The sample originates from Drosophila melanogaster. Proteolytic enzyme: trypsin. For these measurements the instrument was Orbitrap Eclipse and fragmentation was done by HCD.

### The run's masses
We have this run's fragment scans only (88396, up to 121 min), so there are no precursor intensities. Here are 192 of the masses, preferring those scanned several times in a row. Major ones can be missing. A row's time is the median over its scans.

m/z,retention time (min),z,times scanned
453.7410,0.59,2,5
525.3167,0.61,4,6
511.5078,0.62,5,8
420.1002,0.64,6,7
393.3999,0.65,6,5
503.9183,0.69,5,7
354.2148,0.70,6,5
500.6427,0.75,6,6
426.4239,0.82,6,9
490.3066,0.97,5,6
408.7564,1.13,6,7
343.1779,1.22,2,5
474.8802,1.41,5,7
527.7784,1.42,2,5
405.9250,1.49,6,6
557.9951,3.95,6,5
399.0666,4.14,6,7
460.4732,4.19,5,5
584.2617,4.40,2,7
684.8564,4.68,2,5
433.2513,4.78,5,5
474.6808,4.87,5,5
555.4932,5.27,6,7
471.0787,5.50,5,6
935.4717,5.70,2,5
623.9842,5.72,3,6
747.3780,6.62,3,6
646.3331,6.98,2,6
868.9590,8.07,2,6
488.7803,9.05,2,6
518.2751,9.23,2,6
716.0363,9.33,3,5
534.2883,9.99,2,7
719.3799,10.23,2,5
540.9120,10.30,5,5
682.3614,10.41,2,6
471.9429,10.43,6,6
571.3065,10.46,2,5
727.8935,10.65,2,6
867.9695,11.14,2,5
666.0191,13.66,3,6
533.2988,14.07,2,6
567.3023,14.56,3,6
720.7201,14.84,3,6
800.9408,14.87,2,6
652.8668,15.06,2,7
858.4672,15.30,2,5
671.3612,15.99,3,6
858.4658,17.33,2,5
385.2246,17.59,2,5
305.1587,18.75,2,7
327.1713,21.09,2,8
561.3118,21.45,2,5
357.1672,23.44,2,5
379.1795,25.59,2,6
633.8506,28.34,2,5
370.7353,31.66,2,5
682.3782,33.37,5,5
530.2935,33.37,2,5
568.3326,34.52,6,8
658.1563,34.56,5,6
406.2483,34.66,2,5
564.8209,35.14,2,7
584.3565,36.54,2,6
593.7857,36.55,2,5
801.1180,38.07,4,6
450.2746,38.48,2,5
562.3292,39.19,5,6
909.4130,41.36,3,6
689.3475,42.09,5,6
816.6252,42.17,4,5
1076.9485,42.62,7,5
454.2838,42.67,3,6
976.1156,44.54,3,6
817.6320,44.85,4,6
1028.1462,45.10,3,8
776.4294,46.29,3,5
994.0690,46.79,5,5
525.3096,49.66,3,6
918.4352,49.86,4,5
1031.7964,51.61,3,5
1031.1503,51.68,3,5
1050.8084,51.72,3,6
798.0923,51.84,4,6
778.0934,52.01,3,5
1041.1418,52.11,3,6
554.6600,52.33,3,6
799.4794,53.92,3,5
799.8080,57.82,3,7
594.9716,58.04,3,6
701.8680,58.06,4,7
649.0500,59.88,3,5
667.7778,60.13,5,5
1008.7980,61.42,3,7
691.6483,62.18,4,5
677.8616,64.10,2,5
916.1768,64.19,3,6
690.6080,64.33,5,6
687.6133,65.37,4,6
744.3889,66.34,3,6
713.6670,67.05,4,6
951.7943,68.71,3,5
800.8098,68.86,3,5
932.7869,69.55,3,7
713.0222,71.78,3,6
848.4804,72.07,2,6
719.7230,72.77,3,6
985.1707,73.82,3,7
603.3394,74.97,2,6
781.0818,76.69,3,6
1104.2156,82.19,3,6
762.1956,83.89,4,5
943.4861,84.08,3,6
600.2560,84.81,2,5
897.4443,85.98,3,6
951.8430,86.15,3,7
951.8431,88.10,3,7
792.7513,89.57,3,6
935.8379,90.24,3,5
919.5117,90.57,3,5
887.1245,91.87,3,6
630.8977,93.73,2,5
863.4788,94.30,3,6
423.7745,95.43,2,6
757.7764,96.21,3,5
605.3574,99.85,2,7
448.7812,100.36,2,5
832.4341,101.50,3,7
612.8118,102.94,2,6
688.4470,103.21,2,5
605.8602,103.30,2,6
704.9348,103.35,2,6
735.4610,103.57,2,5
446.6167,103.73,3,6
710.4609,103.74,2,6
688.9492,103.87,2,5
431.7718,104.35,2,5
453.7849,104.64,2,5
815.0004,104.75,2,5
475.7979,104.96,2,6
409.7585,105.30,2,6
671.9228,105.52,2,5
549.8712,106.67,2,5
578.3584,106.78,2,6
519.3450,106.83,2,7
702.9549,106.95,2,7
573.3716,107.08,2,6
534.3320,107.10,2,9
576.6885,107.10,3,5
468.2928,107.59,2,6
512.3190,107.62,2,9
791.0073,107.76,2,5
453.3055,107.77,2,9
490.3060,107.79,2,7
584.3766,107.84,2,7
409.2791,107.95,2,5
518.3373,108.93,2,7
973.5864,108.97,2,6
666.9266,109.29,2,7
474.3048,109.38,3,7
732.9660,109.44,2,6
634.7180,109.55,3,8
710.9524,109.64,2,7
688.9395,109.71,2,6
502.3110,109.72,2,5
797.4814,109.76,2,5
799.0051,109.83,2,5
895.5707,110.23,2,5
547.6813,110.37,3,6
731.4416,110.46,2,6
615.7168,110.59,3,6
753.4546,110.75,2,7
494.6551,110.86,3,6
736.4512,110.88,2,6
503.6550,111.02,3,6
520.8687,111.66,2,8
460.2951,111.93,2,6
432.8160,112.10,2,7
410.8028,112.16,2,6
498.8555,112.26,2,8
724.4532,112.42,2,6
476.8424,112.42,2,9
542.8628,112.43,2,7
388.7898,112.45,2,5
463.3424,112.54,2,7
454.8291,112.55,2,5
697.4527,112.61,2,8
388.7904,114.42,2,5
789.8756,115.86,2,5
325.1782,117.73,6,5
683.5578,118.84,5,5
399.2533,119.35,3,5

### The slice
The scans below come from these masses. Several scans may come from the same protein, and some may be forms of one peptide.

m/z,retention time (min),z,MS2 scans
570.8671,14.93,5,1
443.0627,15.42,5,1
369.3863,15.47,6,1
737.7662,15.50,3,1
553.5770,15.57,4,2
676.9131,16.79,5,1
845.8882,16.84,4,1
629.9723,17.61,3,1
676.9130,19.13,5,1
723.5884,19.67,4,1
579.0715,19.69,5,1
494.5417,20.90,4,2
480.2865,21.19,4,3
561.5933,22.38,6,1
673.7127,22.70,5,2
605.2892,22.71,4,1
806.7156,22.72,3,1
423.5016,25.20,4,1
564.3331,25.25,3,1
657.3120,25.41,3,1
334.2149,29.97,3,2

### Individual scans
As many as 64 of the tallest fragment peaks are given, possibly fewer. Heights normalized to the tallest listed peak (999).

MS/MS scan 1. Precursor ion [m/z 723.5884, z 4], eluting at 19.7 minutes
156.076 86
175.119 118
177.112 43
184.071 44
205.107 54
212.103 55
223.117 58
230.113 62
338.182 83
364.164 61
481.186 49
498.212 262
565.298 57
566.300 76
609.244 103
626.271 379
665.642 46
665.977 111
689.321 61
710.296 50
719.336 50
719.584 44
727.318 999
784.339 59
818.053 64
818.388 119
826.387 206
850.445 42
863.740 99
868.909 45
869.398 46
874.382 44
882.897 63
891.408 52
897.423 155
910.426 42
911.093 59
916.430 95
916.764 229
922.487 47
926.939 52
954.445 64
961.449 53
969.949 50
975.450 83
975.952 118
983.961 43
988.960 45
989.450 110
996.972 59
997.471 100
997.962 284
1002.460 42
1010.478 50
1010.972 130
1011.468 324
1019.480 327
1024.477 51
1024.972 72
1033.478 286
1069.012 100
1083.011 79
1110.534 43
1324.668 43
Candidate sequences: {"[+57.0215]-SGTHNMYREYRDLTVGGAVTQC[+57.0215]YR": 0.70, "another sequence or form": 0.30}
Source protein: Large ribosomal subunit protein eL20 (RpL18A, P41093), if the peptide is right
Fragment annotation:
175.119  y1
184.071  b2-H2O
212.103  internal-TQ-H2O
230.113  internal-TQ
338.182  y2
364.164  y5²⁺
481.186  y3-NH3
498.212  y3
609.244  y4-NH3
626.271  y4
665.642  b17³⁺
689.321  b18³⁺
710.296  y5-NH3
719.336  p-NH3⁴⁺
719.584  p-NH3⁴⁺ isotope
727.318  y5
784.339  b12²⁺
818.053  y20³⁺
818.388  y20³⁺ isotope
826.387  y6
863.740  y21³⁺
882.897  b14-NH3²⁺
891.408  b14²⁺
897.423  y7
916.430  y23³⁺
916.764  y23³⁺ isotope
954.445  y8
988.960  b17-H2O²⁺
989.450  b17-NH3²⁺
997.962  b17²⁺
1011.468  y9
1024.477  b18-H2O²⁺
1024.972  b18-NH3²⁺
1033.478  b18²⁺
1083.011  b19²⁺
1110.534  y10
1324.668  y12

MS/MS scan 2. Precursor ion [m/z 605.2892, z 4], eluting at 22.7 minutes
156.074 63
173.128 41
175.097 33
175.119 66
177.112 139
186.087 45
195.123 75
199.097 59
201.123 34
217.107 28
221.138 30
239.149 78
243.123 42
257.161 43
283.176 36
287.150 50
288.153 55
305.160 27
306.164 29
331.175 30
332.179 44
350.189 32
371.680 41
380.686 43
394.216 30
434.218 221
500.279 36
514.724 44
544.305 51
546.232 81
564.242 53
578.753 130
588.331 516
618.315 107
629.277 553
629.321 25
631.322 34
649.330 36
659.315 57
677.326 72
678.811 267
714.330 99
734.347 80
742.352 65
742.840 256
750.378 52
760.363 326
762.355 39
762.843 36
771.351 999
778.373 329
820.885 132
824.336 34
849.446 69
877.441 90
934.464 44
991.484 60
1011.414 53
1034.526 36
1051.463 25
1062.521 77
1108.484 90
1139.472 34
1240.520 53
Candidate sequences: {"EYRDLTVGGAVTQC[+57.0215]YRDMGAR": 0.99}
Source protein: Large ribosomal subunit protein eL20 (RpL18A, P41093)
Fragment annotation:
173.128  internal-TV-CO
175.119  y1
186.087  internal-GGA
201.123  internal-TV
380.686  b6-H2O²⁺
434.218  y4
514.724  y8²⁺
546.232  b4-H2O
564.242  b4
578.753  y9²⁺
629.277  y10²⁺
649.330  a5
659.315  b5-H2O
677.326  b5
678.811  y11²⁺
714.330  y12²⁺
742.840  y13²⁺
750.378  a6
760.363  b6-H2O
762.843  y14-NH3²⁺
771.351  y14²⁺
778.373  b6
820.885  y15²⁺
849.446  a7
877.441  b7
934.464  b8
991.484  b9
1011.414  y8-NH3
1034.526  a10
1062.521  b10
1139.472  y9-NH3
1240.520  y10-NH3

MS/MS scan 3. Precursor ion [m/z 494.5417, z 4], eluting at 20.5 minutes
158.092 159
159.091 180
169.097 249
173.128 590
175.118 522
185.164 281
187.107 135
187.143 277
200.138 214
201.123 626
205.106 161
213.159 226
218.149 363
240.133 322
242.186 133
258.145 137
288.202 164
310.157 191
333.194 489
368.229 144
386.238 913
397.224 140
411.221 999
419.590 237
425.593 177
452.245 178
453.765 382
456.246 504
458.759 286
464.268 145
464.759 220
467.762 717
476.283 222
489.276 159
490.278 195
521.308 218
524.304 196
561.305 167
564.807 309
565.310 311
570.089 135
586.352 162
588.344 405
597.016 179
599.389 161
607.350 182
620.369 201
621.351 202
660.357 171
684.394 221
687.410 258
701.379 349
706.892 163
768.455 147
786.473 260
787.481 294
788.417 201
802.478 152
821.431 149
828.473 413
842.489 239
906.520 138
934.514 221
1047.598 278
Candidate sequences: none found

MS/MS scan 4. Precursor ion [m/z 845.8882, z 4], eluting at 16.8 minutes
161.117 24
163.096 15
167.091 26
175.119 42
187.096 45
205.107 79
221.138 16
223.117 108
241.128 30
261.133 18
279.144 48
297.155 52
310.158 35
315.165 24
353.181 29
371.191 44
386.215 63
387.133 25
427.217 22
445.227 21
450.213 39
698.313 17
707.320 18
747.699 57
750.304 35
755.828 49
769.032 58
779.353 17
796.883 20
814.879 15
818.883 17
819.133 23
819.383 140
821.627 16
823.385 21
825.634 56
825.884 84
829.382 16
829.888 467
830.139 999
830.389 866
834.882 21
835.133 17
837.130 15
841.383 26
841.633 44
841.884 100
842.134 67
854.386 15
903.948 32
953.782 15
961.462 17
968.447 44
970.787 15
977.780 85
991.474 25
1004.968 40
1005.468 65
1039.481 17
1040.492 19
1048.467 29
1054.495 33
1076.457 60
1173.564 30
Candidate sequences: {"SGTHNMYREYRDLTVGGAVTQC[+57.0215]YRDM[+15.9949]GAR": 0.90}
Source protein: Large ribosomal subunit protein eL20 (RpL18A, P41093)
Fragment annotation:
175.119  y1
386.215  y4-CH4SO
450.213  y4
698.313  b11²⁺
755.828  b12²⁺
769.032  y20³⁺
779.353  y14²⁺
829.888  p-CH4SO⁴⁺
830.139  p-CH4SO⁴⁺ isotope
830.389  p-CH4SO⁴⁺ 2nd isotope
841.383  p-H2O⁴⁺
841.633  p-NH3⁴⁺
841.884  p-NH3⁴⁺ isotope
842.134  p-NH3⁴⁺ 2nd isotope
854.386  b14-NH3²⁺
977.780  b25³⁺
1004.968  b18²⁺
1005.468  b18²⁺ isotope
1048.467  a9
1054.495  b19²⁺
1076.457  b9

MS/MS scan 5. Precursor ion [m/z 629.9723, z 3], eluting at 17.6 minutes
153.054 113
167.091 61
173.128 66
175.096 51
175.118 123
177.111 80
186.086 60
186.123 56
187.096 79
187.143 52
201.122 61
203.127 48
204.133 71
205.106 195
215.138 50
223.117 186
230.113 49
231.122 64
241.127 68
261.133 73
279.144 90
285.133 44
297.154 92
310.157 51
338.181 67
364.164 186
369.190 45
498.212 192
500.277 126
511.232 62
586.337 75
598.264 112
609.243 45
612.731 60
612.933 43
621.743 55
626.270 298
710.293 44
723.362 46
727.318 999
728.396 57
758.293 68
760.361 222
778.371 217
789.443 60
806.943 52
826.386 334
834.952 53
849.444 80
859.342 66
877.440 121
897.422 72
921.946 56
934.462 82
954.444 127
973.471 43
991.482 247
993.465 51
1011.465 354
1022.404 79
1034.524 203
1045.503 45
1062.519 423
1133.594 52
Relative to scan 2, this peptide measures about 530.23 Da lighter. The peaks in common include scan 2's b6, b7, b8, b9, b10 and y1. Moved by the same mass, divided by the ion's charge: that scan's y10²⁺ to 364.164 (y5²⁺ here).
Candidate sequences: {"EYRDLTVGGAVTQC[+57.0215]YR": 0.99}
Source protein: Large ribosomal subunit protein eL20 (RpL18A, P41093)
Fragment annotation:
173.128  internal-TV-CO
175.118  y1
186.086  internal-GGA
187.143  internal-LT-CO
201.122  internal-TV
215.138  internal-LT
230.113  internal-TQ
338.181  y2
364.164  y5²⁺
498.212  y3
609.243  y4-NH3
626.270  y4
710.293  y5-NH3
727.318  y5
760.361  b6-H2O
778.371  b6
826.386  y6
849.444  a7
877.440  b7
897.422  y7
934.462  b8
954.444  y8
973.471  b9-H2O
991.482  b9
1011.465  y9
1034.524  a10
1062.519  b10

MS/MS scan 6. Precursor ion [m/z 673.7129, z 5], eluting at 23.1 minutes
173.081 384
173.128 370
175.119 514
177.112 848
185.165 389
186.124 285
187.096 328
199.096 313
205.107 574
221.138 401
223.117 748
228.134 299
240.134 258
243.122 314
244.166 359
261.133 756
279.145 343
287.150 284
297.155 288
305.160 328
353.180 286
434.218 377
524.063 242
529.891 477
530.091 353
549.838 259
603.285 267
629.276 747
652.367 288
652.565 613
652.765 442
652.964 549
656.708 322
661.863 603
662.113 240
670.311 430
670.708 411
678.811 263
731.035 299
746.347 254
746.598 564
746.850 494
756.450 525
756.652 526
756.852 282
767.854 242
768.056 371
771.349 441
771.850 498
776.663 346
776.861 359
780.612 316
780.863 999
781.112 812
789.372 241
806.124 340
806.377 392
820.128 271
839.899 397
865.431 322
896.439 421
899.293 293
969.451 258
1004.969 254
Relative to scan 4, this peptide measures about 16.00 Da lighter. The peaks in common include scan 4's b18²⁺ and y1. Shifted by that mass, divided by the ion's charge: that scan's y4 to 434.218, y14²⁺ to 771.349.
Candidate sequences: {"SGTHNMYREYRDLTVGGAVTQC[+57.0215]YRDMGAR": 0.90}
Source protein: Large ribosomal subunit protein eL20 (RpL18A, P41093)
Fragment annotation:
175.119  y1
353.180  y6²⁺
434.218  y4
629.276  y10²⁺
670.311  b18³⁺
678.811  y11²⁺
771.349  y14²⁺
771.850  y14²⁺ isotope
969.451  b17²⁺
1004.969  b18²⁺

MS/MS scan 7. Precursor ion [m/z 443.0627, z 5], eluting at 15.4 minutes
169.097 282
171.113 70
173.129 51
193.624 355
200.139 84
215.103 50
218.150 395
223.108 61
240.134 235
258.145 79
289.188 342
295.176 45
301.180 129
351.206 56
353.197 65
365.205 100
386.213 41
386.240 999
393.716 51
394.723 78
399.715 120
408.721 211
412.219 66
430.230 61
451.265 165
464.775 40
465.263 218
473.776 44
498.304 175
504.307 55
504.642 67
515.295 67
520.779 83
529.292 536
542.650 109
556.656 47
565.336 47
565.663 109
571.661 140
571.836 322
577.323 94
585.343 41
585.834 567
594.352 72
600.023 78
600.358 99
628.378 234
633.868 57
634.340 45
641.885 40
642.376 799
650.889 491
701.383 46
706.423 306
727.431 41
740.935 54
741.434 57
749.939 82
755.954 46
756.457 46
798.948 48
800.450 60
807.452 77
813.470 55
Candidate sequences: {"HRARAHSIQIIKVDSIPAAK": 0.99}
Source protein: Large ribosomal subunit protein eL20 (RpL18A, P41093)
Fragment annotation:
169.097  internal-PA
193.624  y4²⁺
200.139  y2-H2O
215.103  internal-VD
218.150  y2
240.134  internal-PAA
289.188  y3
353.197  b9³⁺
365.205  b3
386.240  y4
399.715  b7-H2O²⁺
408.721  b7²⁺
430.230  internal-KVDS
464.775  y9²⁺
465.263  b8²⁺
504.307  b13³⁺
504.642  b13³⁺ isotope
520.779  b9-NH3²⁺
529.292  b9²⁺
542.650  b14³⁺
571.661  b15³⁺
577.323  b10-NH3²⁺
585.834  b10²⁺
633.868  b11-NH3²⁺
641.885  y12²⁺
642.376  b11²⁺
701.383  y7
706.423  b12²⁺
755.954  b13²⁺
756.457  b13²⁺ isotope
800.450  y8
813.470  b14²⁺

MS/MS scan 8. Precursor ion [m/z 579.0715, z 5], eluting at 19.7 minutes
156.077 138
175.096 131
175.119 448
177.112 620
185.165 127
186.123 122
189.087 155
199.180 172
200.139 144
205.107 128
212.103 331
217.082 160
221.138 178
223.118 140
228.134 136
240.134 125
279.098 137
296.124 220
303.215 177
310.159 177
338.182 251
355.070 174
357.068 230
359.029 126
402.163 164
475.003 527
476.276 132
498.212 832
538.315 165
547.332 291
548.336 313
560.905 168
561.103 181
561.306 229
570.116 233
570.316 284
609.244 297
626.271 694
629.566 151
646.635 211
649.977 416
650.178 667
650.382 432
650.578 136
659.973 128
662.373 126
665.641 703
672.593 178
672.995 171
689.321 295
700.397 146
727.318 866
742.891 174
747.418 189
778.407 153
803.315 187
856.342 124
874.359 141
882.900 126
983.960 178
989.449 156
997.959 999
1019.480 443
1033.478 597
Candidate sequences: {"[+57.0215]-SGTHNMYREYRDLTVGGAVTQC[+57.0215]YR": 0.15, "SGTH[+57.0215]NMYREYRDLTVGGAVTQC[+57.0215]YR": 0.10, "another sequence or form": 0.75}
These differ only in where the modification sits.
Source protein: Large ribosomal subunit protein eL20 (RpL18A, P41093), if the peptide is right
Fragment annotation for the first candidate:
175.119  y1
228.134  internal-GAV
338.182  y2
498.212  y3
609.244  y4-NH3
626.271  y4
646.635  b16³⁺
665.641  b17³⁺
689.321  b18³⁺
727.318  y5
989.449  b17-NH3²⁺
997.959  b17²⁺
1033.478  b18²⁺

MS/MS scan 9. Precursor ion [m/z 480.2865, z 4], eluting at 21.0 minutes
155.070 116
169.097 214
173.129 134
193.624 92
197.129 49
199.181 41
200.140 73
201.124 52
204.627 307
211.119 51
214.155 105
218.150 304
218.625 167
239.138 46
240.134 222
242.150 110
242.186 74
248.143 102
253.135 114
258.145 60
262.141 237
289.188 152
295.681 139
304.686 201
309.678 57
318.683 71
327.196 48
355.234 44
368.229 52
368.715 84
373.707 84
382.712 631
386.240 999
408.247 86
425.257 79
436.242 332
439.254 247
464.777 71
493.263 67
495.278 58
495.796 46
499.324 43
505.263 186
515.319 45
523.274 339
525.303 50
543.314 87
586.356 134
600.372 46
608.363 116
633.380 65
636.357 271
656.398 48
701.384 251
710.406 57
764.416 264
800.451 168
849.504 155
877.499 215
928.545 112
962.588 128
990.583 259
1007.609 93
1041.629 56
Compared with scan 7, the neutral mass is about 293.16 Da lighter. The peaks in common include that scan's y2, y3, y4, y4²⁺, y7, y8 and y9²⁺. Moved by the same mass, divided by the ion's charge: that scan's b7²⁺ to 262.141 (b5²⁺ here), b8²⁺ to 318.683 (b6²⁺ here), b9²⁺ to 382.712 (b7²⁺ here), b10²⁺ to 439.254 (b8²⁺ here), b11²⁺ to 495.796 (b9²⁺ here).
Candidate sequences: {"ARAHSIQIIKVDSIPAAK": 0.99}
Source protein: Large ribosomal subunit protein eL20 (RpL18A, P41093)
Fragment annotation:
169.097  internal-PA
193.624  y4²⁺
200.140  y2-H2O
201.124  y2-NH3
211.119  b2-NH3
214.155  internal-IQ-CO
218.150  y2
218.625  b4²⁺
240.134  internal-PAA
242.150  internal-IQ
242.186  internal-IK
253.135  b5-H2O²⁺
262.141  b5²⁺
289.188  y3
309.678  b6-H2O²⁺
318.683  b6²⁺
355.234  internal-IQI
368.229  y4-H2O
373.707  b7-H2O²⁺
382.712  b7²⁺
386.240  y4
408.247  a4
436.242  b4
439.254  b8²⁺
464.777  y9²⁺
495.278  a5
495.796  b9²⁺
499.324  y5
505.263  b5-H2O
523.274  b5
586.356  y6
600.372  b11-H2O²⁺
608.363  a6
633.380  y12-NH3²⁺
636.357  b6
701.384  y7
710.406  b13²⁺
764.416  b7
800.451  y8
849.504  a8
877.499  b8
928.545  y9
962.588  a9
990.583  b9
1041.629  y10

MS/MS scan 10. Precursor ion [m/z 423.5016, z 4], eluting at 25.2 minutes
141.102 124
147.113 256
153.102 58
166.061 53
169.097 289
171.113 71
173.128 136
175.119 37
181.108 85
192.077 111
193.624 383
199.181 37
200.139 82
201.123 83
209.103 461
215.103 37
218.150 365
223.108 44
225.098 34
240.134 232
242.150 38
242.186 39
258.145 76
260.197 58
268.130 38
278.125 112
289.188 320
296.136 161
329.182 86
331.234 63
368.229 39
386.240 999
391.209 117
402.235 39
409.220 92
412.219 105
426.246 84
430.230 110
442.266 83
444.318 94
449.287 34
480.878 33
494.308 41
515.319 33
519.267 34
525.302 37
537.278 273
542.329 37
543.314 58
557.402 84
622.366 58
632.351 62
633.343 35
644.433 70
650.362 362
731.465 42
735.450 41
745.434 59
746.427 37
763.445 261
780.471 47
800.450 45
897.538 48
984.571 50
Against scan 9, the neutral mass is about 227.14 Da lighter. The peaks in common include that scan's y2, y3, y4, y4²⁺ and y8. Moved by the same mass: scan 9's b4 to 209.103 (b2 here), b5 to 296.136 (b3 here), b6 to 409.220 (b4 here), b7 to 537.278 (b5 here), b8 to 650.362 (b6 here).
Candidate sequences: {"AHSIQIIKVDSIPAAK": 0.99}
Source protein: Large ribosomal subunit protein eL20 (RpL18A, P41093)
Fragment annotation:
141.102  internal-PA-CO
147.113  y1
169.097  internal-PA
181.108  a2
193.624  y4²⁺
200.139  y2-H2O
201.123  y2-NH3
209.103  b2
215.103  internal-VD
218.150  y2
225.098  internal-HS
240.134  internal-PAA
242.150  internal-IQ
242.186  internal-IK
278.125  b3-H2O
289.188  y3
296.136  b3
329.182  internal-SIQ
368.229  y4-H2O
386.240  y4
391.209  b4-H2O
409.220  b4
430.230  internal-KVDS
442.266  internal-SIQI
519.267  b5-H2O
537.278  b5
622.366  a6
632.351  b6-H2O
650.362  b6
735.450  a7
745.434  b7-H2O
746.427  b7-NH3
763.445  b7
800.450  y8

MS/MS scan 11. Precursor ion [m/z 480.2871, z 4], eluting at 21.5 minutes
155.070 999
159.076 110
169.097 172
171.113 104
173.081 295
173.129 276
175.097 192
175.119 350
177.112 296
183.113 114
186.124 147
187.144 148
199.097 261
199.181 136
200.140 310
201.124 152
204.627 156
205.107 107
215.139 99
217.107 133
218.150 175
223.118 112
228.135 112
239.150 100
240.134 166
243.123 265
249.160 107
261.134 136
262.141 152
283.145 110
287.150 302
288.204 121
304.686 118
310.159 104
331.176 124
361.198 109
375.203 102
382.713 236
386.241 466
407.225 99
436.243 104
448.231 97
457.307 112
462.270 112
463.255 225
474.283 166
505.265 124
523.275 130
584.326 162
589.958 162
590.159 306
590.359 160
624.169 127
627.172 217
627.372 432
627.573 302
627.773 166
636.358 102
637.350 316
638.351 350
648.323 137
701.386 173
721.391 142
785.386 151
Same precursor as scan 9. Recurring here: that scan's b4, b5, b5²⁺, b6, b7²⁺, y2, y4 and y7.
Candidate sequences: {"ARAHSIQIIKVDSIPAAK": 0.90}
Source protein: Large ribosomal subunit protein eL20 (RpL18A, P41093)
Fragment annotation:
175.097  b5³⁺
200.140  y2-H2O
201.124  y2-NH3
218.150  y2
262.141  b5²⁺
382.713  b7²⁺
386.241  y4
436.243  b4
505.265  b5-H2O
523.275  b5
636.358  b6
701.386  y7

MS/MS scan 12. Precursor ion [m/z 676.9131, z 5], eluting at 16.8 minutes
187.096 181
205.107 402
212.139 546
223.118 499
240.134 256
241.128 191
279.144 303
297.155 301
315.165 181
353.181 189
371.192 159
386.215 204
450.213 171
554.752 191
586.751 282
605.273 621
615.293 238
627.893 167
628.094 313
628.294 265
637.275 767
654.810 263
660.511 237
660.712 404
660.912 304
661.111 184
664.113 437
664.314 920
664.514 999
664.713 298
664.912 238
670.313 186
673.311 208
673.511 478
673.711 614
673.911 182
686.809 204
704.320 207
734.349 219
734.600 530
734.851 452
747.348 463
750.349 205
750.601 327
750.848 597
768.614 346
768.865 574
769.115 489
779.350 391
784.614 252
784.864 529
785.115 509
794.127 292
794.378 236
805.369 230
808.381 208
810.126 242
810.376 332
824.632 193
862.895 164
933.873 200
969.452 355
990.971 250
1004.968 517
The same neutral mass as scan 4, in a different charge state and at about the same time. Recurring here: scan 4's b18²⁺, y4 and y14²⁺.
Candidate sequences: {"SGTHNMYREYRDLTVGGAVTQC[+57.0215]YRDM[+15.9949]GAR": 0.90}
Source protein: Large ribosomal subunit protein eL20 (RpL18A, P41093)
Fragment annotation:
315.165  internal-TVGG
386.215  y4-CH4SO
450.213  y4
554.752  y9-CH4SO²⁺
586.751  y9²⁺
605.273  y10-CH4SO²⁺
627.893  y26⁵⁺
628.094  y26⁵⁺ isotope
628.294  y26⁵⁺ 2nd isotope
637.275  y10²⁺
654.810  y11-CH4SO²⁺
664.113  p-CH4SO⁵⁺
664.314  p-CH4SO⁵⁺ isotope
664.514  p-CH4SO⁵⁺ 2nd isotope
664.713  p-CH4SO⁵⁺ 3rd isotope
670.313  b18³⁺
673.311  p-H2O⁵⁺
673.511  p-NH3⁵⁺
673.711  p-NH3⁵⁺ isotope
673.911  p-NH3⁵⁺ 2nd isotope
686.809  y11²⁺
704.320  y6-NH3
747.348  y14-CH4SO²⁺
779.350  y14²⁺
862.895  b14²⁺
969.452  b17²⁺
1004.968  b18²⁺

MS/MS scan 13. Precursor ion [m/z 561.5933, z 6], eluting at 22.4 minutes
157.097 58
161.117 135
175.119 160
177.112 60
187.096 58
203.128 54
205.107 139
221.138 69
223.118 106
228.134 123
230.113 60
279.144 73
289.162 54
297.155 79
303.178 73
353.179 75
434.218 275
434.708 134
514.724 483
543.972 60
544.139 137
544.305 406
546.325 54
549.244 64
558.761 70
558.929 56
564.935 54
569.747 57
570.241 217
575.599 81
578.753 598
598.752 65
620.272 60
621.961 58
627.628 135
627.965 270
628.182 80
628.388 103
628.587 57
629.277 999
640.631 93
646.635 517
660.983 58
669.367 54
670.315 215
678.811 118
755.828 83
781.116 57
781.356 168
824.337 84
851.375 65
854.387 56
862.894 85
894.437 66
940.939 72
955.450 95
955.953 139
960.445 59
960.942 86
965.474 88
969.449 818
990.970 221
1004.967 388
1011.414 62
The same neutral mass as scan 6, in a different charge state. The peaks in common include scan 6's b17²⁺, b18²⁺, b18³⁺, y1, y4, y6²⁺, y10²⁺ and y11²⁺.
Candidate sequences: {"SGTHNMYREYRDLTVGGAVTQC[+57.0215]YRDMGAR": 0.99}
Source protein: Large ribosomal subunit protein eL20 (RpL18A, P41093)
Fragment annotation:
157.097  internal-VG
175.119  y1
228.134  internal-GAV
230.113  internal-TQ
303.178  y3
353.179  y6²⁺
434.218  y4
434.708  y7²⁺
514.724  y8²⁺
549.244  y5
558.761  p-NH3⁶⁺
558.929  p-NH3⁶⁺ isotope
569.747  y9-H2O²⁺
570.241  y9-NH3²⁺
575.599  b14³⁺
578.753  y9²⁺
627.628  b16³⁺
627.965  b16³⁺ isotope
629.277  y10²⁺
646.635  b17³⁺
670.315  b18³⁺
678.811  y11²⁺
755.828  b12²⁺
851.375  y7-NH3
854.387  b14-NH3²⁺
862.894  b14²⁺
940.939  b16²⁺
960.445  b17-H2O²⁺
960.942  b17-NH3²⁺
969.449  b17²⁺
1004.967  b18²⁺
1011.414  y8-NH3

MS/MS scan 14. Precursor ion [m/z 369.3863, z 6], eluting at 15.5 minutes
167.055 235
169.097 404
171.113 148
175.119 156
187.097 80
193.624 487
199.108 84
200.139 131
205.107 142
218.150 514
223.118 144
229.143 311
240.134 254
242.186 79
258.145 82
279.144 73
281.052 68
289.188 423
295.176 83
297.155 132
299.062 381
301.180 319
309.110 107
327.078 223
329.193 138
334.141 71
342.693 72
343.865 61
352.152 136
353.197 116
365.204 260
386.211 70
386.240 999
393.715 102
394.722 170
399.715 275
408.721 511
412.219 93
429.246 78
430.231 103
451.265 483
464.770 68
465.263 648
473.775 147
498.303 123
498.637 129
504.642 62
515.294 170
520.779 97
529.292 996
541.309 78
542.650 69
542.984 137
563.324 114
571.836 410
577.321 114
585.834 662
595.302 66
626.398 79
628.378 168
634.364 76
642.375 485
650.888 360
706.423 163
The same neutral mass as scan 7, at another charge and at about the same time. Recurring here: scan 7's b10²⁺, b11²⁺, b12²⁺, b14³⁺, y2, y3, y4 and y4²⁺.
Candidate sequences: {"HRARAHSIQIIKVDSIPAAK": 0.99}
Source protein: Large ribosomal subunit protein eL20 (RpL18A, P41093)
Fragment annotation:
169.097  internal-PA
193.624  y4²⁺
200.139  y2-H2O
218.150  y2
240.134  internal-PAA
242.186  internal-IK
289.188  y3
353.197  b9³⁺
365.204  b3
386.240  y4
399.715  b7-H2O²⁺
408.721  b7²⁺
430.231  internal-KVDS
465.263  b8²⁺
520.779  b9-NH3²⁺
529.292  b9²⁺
542.650  b14³⁺
577.321  b10-NH3²⁺
585.834  b10²⁺
642.375  b11²⁺
706.423  b12²⁺

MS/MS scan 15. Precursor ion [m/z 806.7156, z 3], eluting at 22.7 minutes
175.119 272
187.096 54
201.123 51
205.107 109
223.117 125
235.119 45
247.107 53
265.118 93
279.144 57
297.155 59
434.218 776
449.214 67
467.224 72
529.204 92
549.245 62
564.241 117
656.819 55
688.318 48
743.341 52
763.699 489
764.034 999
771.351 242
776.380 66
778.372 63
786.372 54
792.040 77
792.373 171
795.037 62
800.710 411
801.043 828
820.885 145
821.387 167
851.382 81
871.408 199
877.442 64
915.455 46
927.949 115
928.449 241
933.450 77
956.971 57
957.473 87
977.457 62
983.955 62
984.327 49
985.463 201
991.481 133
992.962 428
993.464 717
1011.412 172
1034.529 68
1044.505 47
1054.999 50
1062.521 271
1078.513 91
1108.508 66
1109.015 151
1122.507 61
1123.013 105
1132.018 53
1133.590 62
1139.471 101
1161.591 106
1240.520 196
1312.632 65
The same neutral mass as scan 2, in a different charge state and at about the same time. Recurring here: that scan's b6, b7, b9, b10, y1, y4, y14²⁺ and y15²⁺.
Candidate sequences: {"EYRDLTVGGAVTQC[+57.0215]YRDMGAR": 0.99}
Source protein: Large ribosomal subunit protein eL20 (RpL18A, P41093)
Fragment annotation:
175.119  y1
201.123  internal-TV
265.118  a2
434.218  y4
449.214  b3
549.245  y5
564.241  b4
688.318  y6-NH3
763.699  y20³⁺
764.034  y20³⁺ isotope
771.351  y14²⁺
778.372  b6
800.710  p-H2O³⁺
801.043  p-NH3³⁺
820.885  y15²⁺
821.387  y15²⁺ isotope
851.382  y7-NH3
871.408  y16²⁺
877.442  b7
927.949  y17²⁺
928.449  y17²⁺ isotope
983.955  b17-H2O²⁺
985.463  y18²⁺
991.481  b9
992.962  b17²⁺
993.464  b17²⁺ isotope
1011.412  y8-NH3
1034.529  a10
1044.505  b10-H2O
1054.999  y19-NH3²⁺
1062.521  b10
1122.507  b20²⁺
1123.013  b20²⁺ isotope
1133.590  a11
1139.471  y9-NH3
1161.591  b11
1240.520  y10-NH3

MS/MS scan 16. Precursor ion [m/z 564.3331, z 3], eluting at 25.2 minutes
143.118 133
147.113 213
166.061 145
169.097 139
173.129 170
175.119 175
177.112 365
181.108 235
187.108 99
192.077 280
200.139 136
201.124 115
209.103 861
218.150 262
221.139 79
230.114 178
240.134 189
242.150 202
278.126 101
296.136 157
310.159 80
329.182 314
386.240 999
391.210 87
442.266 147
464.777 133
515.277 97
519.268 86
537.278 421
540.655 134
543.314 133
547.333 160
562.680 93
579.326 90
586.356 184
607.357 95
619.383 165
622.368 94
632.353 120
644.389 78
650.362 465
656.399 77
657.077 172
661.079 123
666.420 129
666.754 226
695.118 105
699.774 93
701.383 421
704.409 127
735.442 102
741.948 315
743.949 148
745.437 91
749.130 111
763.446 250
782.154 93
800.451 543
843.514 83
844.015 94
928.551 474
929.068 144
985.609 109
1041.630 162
The same neutral mass as scan 10, in a different charge state and at about the same time. The peaks in common include scan 10's b3, b5, b6, b7, y1, y2, y4 and y8.
Candidate sequences: {"AHSIQIIKVDSIPAAK": 0.99}
Source protein: Large ribosomal subunit protein eL20 (RpL18A, P41093)
Fragment annotation:
147.113  y1
169.097  internal-PA
181.108  a2
200.139  y2-H2O
201.124  y2-NH3
209.103  b2
218.150  y2
240.134  internal-PAA
242.150  internal-IQ
278.126  b3-H2O
296.136  b3
329.182  internal-SIQ
386.240  y4
391.210  b4-H2O
442.266  internal-SIQI
464.777  y9²⁺
519.268  b5-H2O
537.278  b5
540.655  y15³⁺
586.356  y6
622.368  a6
632.353  b6-H2O
650.362  b6
701.383  y7
741.948  y14²⁺
745.437  b7-H2O
763.446  b7
800.451  y8
928.551  y9
1041.630  y10

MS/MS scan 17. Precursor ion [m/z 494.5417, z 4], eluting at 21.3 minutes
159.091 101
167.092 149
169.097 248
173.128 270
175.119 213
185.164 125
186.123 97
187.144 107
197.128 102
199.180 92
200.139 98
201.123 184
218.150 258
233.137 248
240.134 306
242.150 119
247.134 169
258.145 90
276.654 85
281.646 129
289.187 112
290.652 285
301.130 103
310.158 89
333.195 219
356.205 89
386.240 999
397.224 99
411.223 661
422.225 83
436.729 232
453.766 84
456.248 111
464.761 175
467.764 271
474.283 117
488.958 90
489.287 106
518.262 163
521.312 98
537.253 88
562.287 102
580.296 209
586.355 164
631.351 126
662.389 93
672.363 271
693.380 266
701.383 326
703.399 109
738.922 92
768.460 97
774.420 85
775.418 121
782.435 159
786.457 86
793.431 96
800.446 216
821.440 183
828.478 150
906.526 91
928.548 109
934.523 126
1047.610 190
Against scan 11, this peptide measures about 57.02 Da heavier. The peaks in common include scan 11's y2, y4 and y7. Shifted by that mass, divided by the ion's charge: scan 11's b5 to 580.296, b5²⁺ to 290.652, b6 to 693.380, b7²⁺ to 411.223.
Candidate sequences: {"[+57.0215]-ARAHSIQIIKVDSIPAAK": 0.70, "another sequence or form": 0.30}
Source protein: Large ribosomal subunit protein eL20 (RpL18A, P41093), if the peptide is right
Fragment annotation:
169.097  internal-PA
200.139  y2-H2O
201.123  y2-NH3
218.150  y2
240.134  internal-PAA
242.150  internal-IQ
247.134  b4²⁺
281.646  b5-H2O²⁺
289.187  y3
290.652  b5²⁺
356.205  b3
386.240  y4
411.223  b7²⁺
467.764  b8²⁺
562.287  b5-H2O
580.296  b5
586.355  y6
693.380  b6
701.383  y7
738.922  b13²⁺
782.435  y8-H2O
786.457  b14-H2O²⁺
800.446  y8
821.440  b7
906.526  a8
928.548  y9
934.523  b8
1047.610  b9

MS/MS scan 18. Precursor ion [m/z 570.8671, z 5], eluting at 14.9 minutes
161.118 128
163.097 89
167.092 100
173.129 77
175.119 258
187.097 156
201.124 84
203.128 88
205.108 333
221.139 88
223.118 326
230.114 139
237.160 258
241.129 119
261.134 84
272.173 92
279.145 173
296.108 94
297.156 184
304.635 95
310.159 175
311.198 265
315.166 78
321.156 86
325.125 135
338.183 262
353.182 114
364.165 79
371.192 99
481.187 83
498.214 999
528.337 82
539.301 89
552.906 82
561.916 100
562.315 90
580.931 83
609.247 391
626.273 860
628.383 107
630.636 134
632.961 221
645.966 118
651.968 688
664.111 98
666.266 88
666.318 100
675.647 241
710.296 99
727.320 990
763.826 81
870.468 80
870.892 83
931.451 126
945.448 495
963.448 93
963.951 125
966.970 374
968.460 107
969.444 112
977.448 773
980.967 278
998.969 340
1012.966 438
Compared with scan 5, the neutral mass is about 962.40 Da heavier. Shared peaks include scan 5's y1, y2, y3, y4, y5 and y5²⁺.
Candidate sequences: {"SGTHNM[+15.9949]YREYRDLTVGGAVTQC[+57.0215]YR": 0.90}
Source protein: Large ribosomal subunit protein eL20 (RpL18A, P41093)
Fragment annotation:
173.129  internal-TV-CO
175.119  y1
201.124  internal-TV
230.114  internal-TQ
315.166  internal-TVGG
321.156  y2-NH3
338.183  y2
364.165  y5²⁺
481.187  y3-NH3
498.214  y3
580.931  b14³⁺
609.247  y4-NH3
626.273  y4
632.961  b16³⁺
651.968  b17³⁺
675.647  b18³⁺
710.296  y5-NH3
727.320  y5
763.826  b12²⁺
870.892  b14²⁺
977.448  b17²⁺
1012.966  b18²⁺

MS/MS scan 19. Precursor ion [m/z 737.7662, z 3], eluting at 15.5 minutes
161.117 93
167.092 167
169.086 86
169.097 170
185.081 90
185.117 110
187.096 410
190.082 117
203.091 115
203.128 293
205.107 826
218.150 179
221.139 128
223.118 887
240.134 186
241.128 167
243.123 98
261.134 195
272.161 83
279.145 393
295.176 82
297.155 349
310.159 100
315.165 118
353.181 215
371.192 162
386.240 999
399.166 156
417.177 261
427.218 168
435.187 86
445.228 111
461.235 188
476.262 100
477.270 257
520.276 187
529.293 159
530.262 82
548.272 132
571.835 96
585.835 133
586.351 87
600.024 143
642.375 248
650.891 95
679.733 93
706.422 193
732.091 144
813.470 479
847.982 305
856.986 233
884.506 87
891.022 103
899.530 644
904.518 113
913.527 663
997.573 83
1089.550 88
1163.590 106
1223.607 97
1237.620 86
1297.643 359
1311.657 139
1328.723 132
The same neutral mass as scan 7, in a different charge state and at about the same time. Shared peaks include scan 7's b9²⁺, b10²⁺, b11²⁺, b12²⁺, b14²⁺, y2 and y4.
Candidate sequences: {"HRARAHSIQIIKVDSIPAAK": 0.90}
Source protein: Large ribosomal subunit protein eL20 (RpL18A, P41093)
Fragment annotation:
218.150  y2
240.134  internal-PAA
272.161  y3-NH3
386.240  y4
529.293  b9²⁺
585.835  b10²⁺
586.351  y6
642.375  b11²⁺
706.422  b12²⁺
732.091  p-NH3³⁺
813.470  b14²⁺
847.982  b15-H2O²⁺
856.986  b15²⁺
904.518  b16-H2O²⁺
913.527  b16²⁺
997.573  b18²⁺

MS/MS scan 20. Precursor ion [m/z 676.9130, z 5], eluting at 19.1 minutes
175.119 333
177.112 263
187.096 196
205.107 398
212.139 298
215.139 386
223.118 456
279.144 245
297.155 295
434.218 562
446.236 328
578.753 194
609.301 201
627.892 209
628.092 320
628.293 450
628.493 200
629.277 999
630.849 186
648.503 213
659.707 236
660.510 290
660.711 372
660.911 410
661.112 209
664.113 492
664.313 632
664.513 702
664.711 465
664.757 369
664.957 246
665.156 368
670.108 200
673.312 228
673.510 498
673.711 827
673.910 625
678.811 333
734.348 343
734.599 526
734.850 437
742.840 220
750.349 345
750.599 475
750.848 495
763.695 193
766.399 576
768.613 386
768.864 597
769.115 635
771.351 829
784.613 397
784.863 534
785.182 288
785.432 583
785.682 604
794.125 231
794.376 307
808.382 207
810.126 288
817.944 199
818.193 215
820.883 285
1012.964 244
Against scan 6, the neutral mass is about 16.00 Da heavier. Shared peaks include that scan's y1, y4, y10²⁺, y11²⁺ and y14²⁺. Shifted by that mass, divided by the ion's charge: scan 6's b18²⁺ to 1012.964.
Candidate sequences: {"SGTHNM[+15.9949]YREYRDLTVGGAVTQC[+57.0215]YRDMGAR": 0.90}
Source protein: Large ribosomal subunit protein eL20 (RpL18A, P41093)
Fragment annotation:
175.119  y1
434.218  y4
578.753  y9²⁺
627.892  y26⁵⁺
628.092  y26⁵⁺ isotope
628.293  y26⁵⁺ 2nd isotope
628.493  y26⁵⁺ 3rd isotope
629.277  y10²⁺
664.113  p-CH4SO⁵⁺
664.313  p-CH4SO⁵⁺ isotope
664.513  p-CH4SO⁵⁺ 2nd isotope
664.711  p-CH4SO⁵⁺ 3rd isotope
673.312  p-H2O⁵⁺
673.510  p-NH3⁵⁺
673.711  p-NH3⁵⁺ isotope
673.910  p-NH3⁵⁺ 2nd isotope
678.811  y11²⁺
742.840  y13²⁺
763.695  y20³⁺
771.351  y14²⁺
820.883  y15²⁺
1012.964  b18²⁺

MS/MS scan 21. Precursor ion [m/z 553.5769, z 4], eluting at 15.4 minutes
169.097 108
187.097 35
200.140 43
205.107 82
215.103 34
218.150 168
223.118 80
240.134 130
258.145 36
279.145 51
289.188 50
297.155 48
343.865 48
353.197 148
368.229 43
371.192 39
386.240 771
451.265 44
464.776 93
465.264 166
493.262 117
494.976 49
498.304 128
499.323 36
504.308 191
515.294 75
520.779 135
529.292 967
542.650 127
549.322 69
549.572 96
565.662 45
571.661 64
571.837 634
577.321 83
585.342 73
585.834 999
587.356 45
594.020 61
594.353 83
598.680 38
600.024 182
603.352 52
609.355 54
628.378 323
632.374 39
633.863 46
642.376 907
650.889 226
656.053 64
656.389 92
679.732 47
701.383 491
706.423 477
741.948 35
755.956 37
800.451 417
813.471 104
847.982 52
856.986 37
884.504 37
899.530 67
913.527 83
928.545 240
The same neutral mass as scan 7, in a different charge state and at about the same time. Shared peaks include that scan's b14³⁺, b15³⁺, y2, y3, y4, y7, y8 and y9²⁺.
Candidate sequences: {"HRARAHSIQIIKVDSIPAAK": 0.99}
Source protein: Large ribosomal subunit protein eL20 (RpL18A, P41093)
Fragment annotation:
169.097  internal-PA
200.140  y2-H2O
215.103  internal-VD
218.150  y2
240.134  internal-PAA
289.188  y3
353.197  b9³⁺
368.229  y4-H2O
386.240  y4
464.776  y9²⁺
465.264  b8²⁺
499.323  y5
504.308  b13³⁺
520.779  b9-NH3²⁺
529.292  b9²⁺
542.650  b14³⁺
549.322  p-NH3⁴⁺
549.572  p-NH3⁴⁺ isotope
571.661  b15³⁺
577.321  b10-NH3²⁺
585.834  b10²⁺
609.355  b16³⁺
633.863  b11-NH3²⁺
642.376  b11²⁺
701.383  y7
706.423  b12²⁺
741.948  y14²⁺
755.956  b13²⁺
800.451  y8
813.471  b14²⁺
847.982  b15-H2O²⁺
856.986  b15²⁺
913.527  b16²⁺
928.545  y9

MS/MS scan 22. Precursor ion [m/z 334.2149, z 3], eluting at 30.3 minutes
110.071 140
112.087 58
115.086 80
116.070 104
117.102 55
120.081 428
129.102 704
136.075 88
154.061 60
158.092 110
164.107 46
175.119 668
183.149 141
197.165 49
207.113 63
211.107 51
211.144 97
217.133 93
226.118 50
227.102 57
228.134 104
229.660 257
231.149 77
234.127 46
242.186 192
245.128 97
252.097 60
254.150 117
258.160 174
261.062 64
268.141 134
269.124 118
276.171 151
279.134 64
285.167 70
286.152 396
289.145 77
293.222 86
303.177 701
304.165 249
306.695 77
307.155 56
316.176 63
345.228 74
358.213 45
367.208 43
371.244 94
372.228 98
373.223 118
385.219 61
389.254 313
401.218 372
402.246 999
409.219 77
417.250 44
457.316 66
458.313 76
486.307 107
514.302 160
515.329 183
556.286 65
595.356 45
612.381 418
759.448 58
Candidate sequences: {"IKFPLVQR": 0.98}
Source protein: Large ribosomal subunit protein eL20 (RpL18A, P41093)
Fragment annotation:
112.087  Imm-R-NH3
120.081  Imm-F
158.092  y1-NH3
175.119  y1
183.149  internal-PL-CO
211.144  internal-PL
217.133  internal-FP-CO
228.134  internal-VQ
242.186  b2
245.128  internal-FP
276.171  internal-KF
285.167  y2-H2O
286.152  y2-NH3
303.177  y2
306.695  y5²⁺
358.213  internal-FPL
371.244  b3-H2O
372.228  b3-NH3
373.223  internal-KFP
385.219  y3-NH3
389.254  b3
402.246  y3
458.313  a4
486.307  b4
515.329  y4
595.356  y5-NH3
612.381  y5
759.448  y6

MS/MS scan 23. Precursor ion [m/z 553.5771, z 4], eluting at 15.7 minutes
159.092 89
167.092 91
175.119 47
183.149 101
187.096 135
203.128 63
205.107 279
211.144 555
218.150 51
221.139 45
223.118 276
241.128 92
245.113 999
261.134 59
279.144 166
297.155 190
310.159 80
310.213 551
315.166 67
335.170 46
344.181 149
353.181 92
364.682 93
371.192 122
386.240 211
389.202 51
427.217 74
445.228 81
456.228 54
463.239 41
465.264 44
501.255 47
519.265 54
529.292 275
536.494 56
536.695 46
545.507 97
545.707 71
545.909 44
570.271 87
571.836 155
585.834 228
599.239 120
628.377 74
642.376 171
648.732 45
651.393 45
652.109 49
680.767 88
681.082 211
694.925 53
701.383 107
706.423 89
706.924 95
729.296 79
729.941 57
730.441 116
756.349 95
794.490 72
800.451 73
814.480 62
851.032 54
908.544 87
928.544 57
Same precursor as scan 21 and at about the same time. The peaks in common include that scan's b10²⁺, b11²⁺, b12²⁺, y2, y4, y7, y8 and y9.
Candidate sequences: {"HRARAHSIQIIKVDSIPAAK": 0.90}
Source protein: Large ribosomal subunit protein eL20 (RpL18A, P41093)
Fragment annotation:
218.150  y2
386.240  y4
465.264  b8²⁺
529.292  b9²⁺
585.834  b10²⁺
642.376  b11²⁺
701.383  y7
706.423  b12²⁺
706.924  b12²⁺ isotope
800.451  y8
928.544  y9

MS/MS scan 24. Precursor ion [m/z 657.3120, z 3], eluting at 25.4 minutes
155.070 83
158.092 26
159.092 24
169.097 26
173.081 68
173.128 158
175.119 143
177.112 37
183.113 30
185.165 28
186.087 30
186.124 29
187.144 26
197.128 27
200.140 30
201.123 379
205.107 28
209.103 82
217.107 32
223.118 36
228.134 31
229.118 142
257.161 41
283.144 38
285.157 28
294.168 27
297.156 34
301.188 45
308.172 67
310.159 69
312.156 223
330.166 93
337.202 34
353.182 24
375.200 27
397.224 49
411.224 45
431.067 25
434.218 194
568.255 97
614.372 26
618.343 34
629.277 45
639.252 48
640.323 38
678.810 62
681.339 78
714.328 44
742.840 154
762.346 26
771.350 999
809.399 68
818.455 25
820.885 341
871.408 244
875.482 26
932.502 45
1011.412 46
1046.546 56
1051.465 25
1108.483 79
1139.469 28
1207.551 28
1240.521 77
Relative to scan 15, this peptide measures about 448.21 Da lighter. The peaks in common include scan 15's y1, y4, y14²⁺, y15²⁺ and y16²⁺. Shifted by that mass: that scan's b6 to 330.166 (b3 here).
Candidate sequences: {"DLTVGGAVTQC[+57.0215]YRDMGAR": 0.99}
Source protein: Large ribosomal subunit protein eL20 (RpL18A, P41093)
Fragment annotation:
158.092  y1-NH3
175.119  y1
186.087  internal-GGA
201.123  a2
228.134  internal-GAV
229.118  b2
285.157  internal-VGGA
312.156  b3-H2O
330.166  b3
411.224  b4-H2O
434.218  y4
629.277  y10²⁺
678.810  y11²⁺
714.328  y12²⁺
742.840  y13²⁺
762.346  y14-H2O²⁺
771.350  y14²⁺
820.885  y15²⁺
871.408  y16²⁺
1011.412  y8-NH3
1139.469  y9-NH3
1240.521  y10-NH3

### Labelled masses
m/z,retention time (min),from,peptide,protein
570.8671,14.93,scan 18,SGTHNM[+15.9949]YREYRDLTVGGAVTQC[+57.0215]YR,RpL18A
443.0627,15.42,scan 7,HRARAHSIQIIKVDSIPAAK,RpL18A
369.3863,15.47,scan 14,HRARAHSIQIIKVDSIPAAK,RpL18A
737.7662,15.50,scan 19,HRARAHSIQIIKVDSIPAAK,RpL18A
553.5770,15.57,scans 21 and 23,HRARAHSIQIIKVDSIPAAK,RpL18A
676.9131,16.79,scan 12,SGTHNMYREYRDLTVGGAVTQC[+57.0215]YRDM[+15.9949]GAR,RpL18A
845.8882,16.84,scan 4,SGTHNMYREYRDLTVGGAVTQC[+57.0215]YRDM[+15.9949]GAR,RpL18A
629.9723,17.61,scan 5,EYRDLTVGGAVTQC[+57.0215]YR,RpL18A
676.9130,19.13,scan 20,SGTHNM[+15.9949]YREYRDLTVGGAVTQC[+57.0215]YRDMGAR,RpL18A
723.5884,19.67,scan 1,[+57.0215]-SGTHNMYREYRDLTVGGAVTQC[+57.0215]YR (uncertain),"RpL18A, if the peptide is right"
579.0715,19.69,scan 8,[+57.0215]-SGTHNMYREYRDLTVGGAVTQC[+57.0215]YR (only a guess),"RpL18A, if the peptide is right"
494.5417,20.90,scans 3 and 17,[+57.0215]-ARAHSIQIIKVDSIPAAK (uncertain),"RpL18A, if the peptide is right"
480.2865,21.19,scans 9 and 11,ARAHSIQIIKVDSIPAAK,RpL18A
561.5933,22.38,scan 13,SGTHNMYREYRDLTVGGAVTQC[+57.0215]YRDMGAR,RpL18A
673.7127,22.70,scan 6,SGTHNMYREYRDLTVGGAVTQC[+57.0215]YRDMGAR,RpL18A
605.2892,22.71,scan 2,EYRDLTVGGAVTQC[+57.0215]YRDMGAR,RpL18A
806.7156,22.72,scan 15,EYRDLTVGGAVTQC[+57.0215]YRDMGAR,RpL18A
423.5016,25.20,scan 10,AHSIQIIKVDSIPAAK,RpL18A
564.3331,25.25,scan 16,AHSIQIIKVDSIPAAK,RpL18A
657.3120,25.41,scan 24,DLTVGGAVTQC[+57.0215]YRDMGAR,RpL18A
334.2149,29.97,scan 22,IKFPLVQR,RpL18A

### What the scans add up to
- Scans 2, 4, 5, 6, 7, 9, 10, 11, 12, 13, 14, 15, 16, 18, 19, 20, 21, 22, 23 and 24: 9 peptides of Large ribosomal subunit protein eL20 (RpL18A, P41093). These scans cover residues 88-136 and 150-157 of its 177 residues. Scans 1, 8 and 17 may belong here too.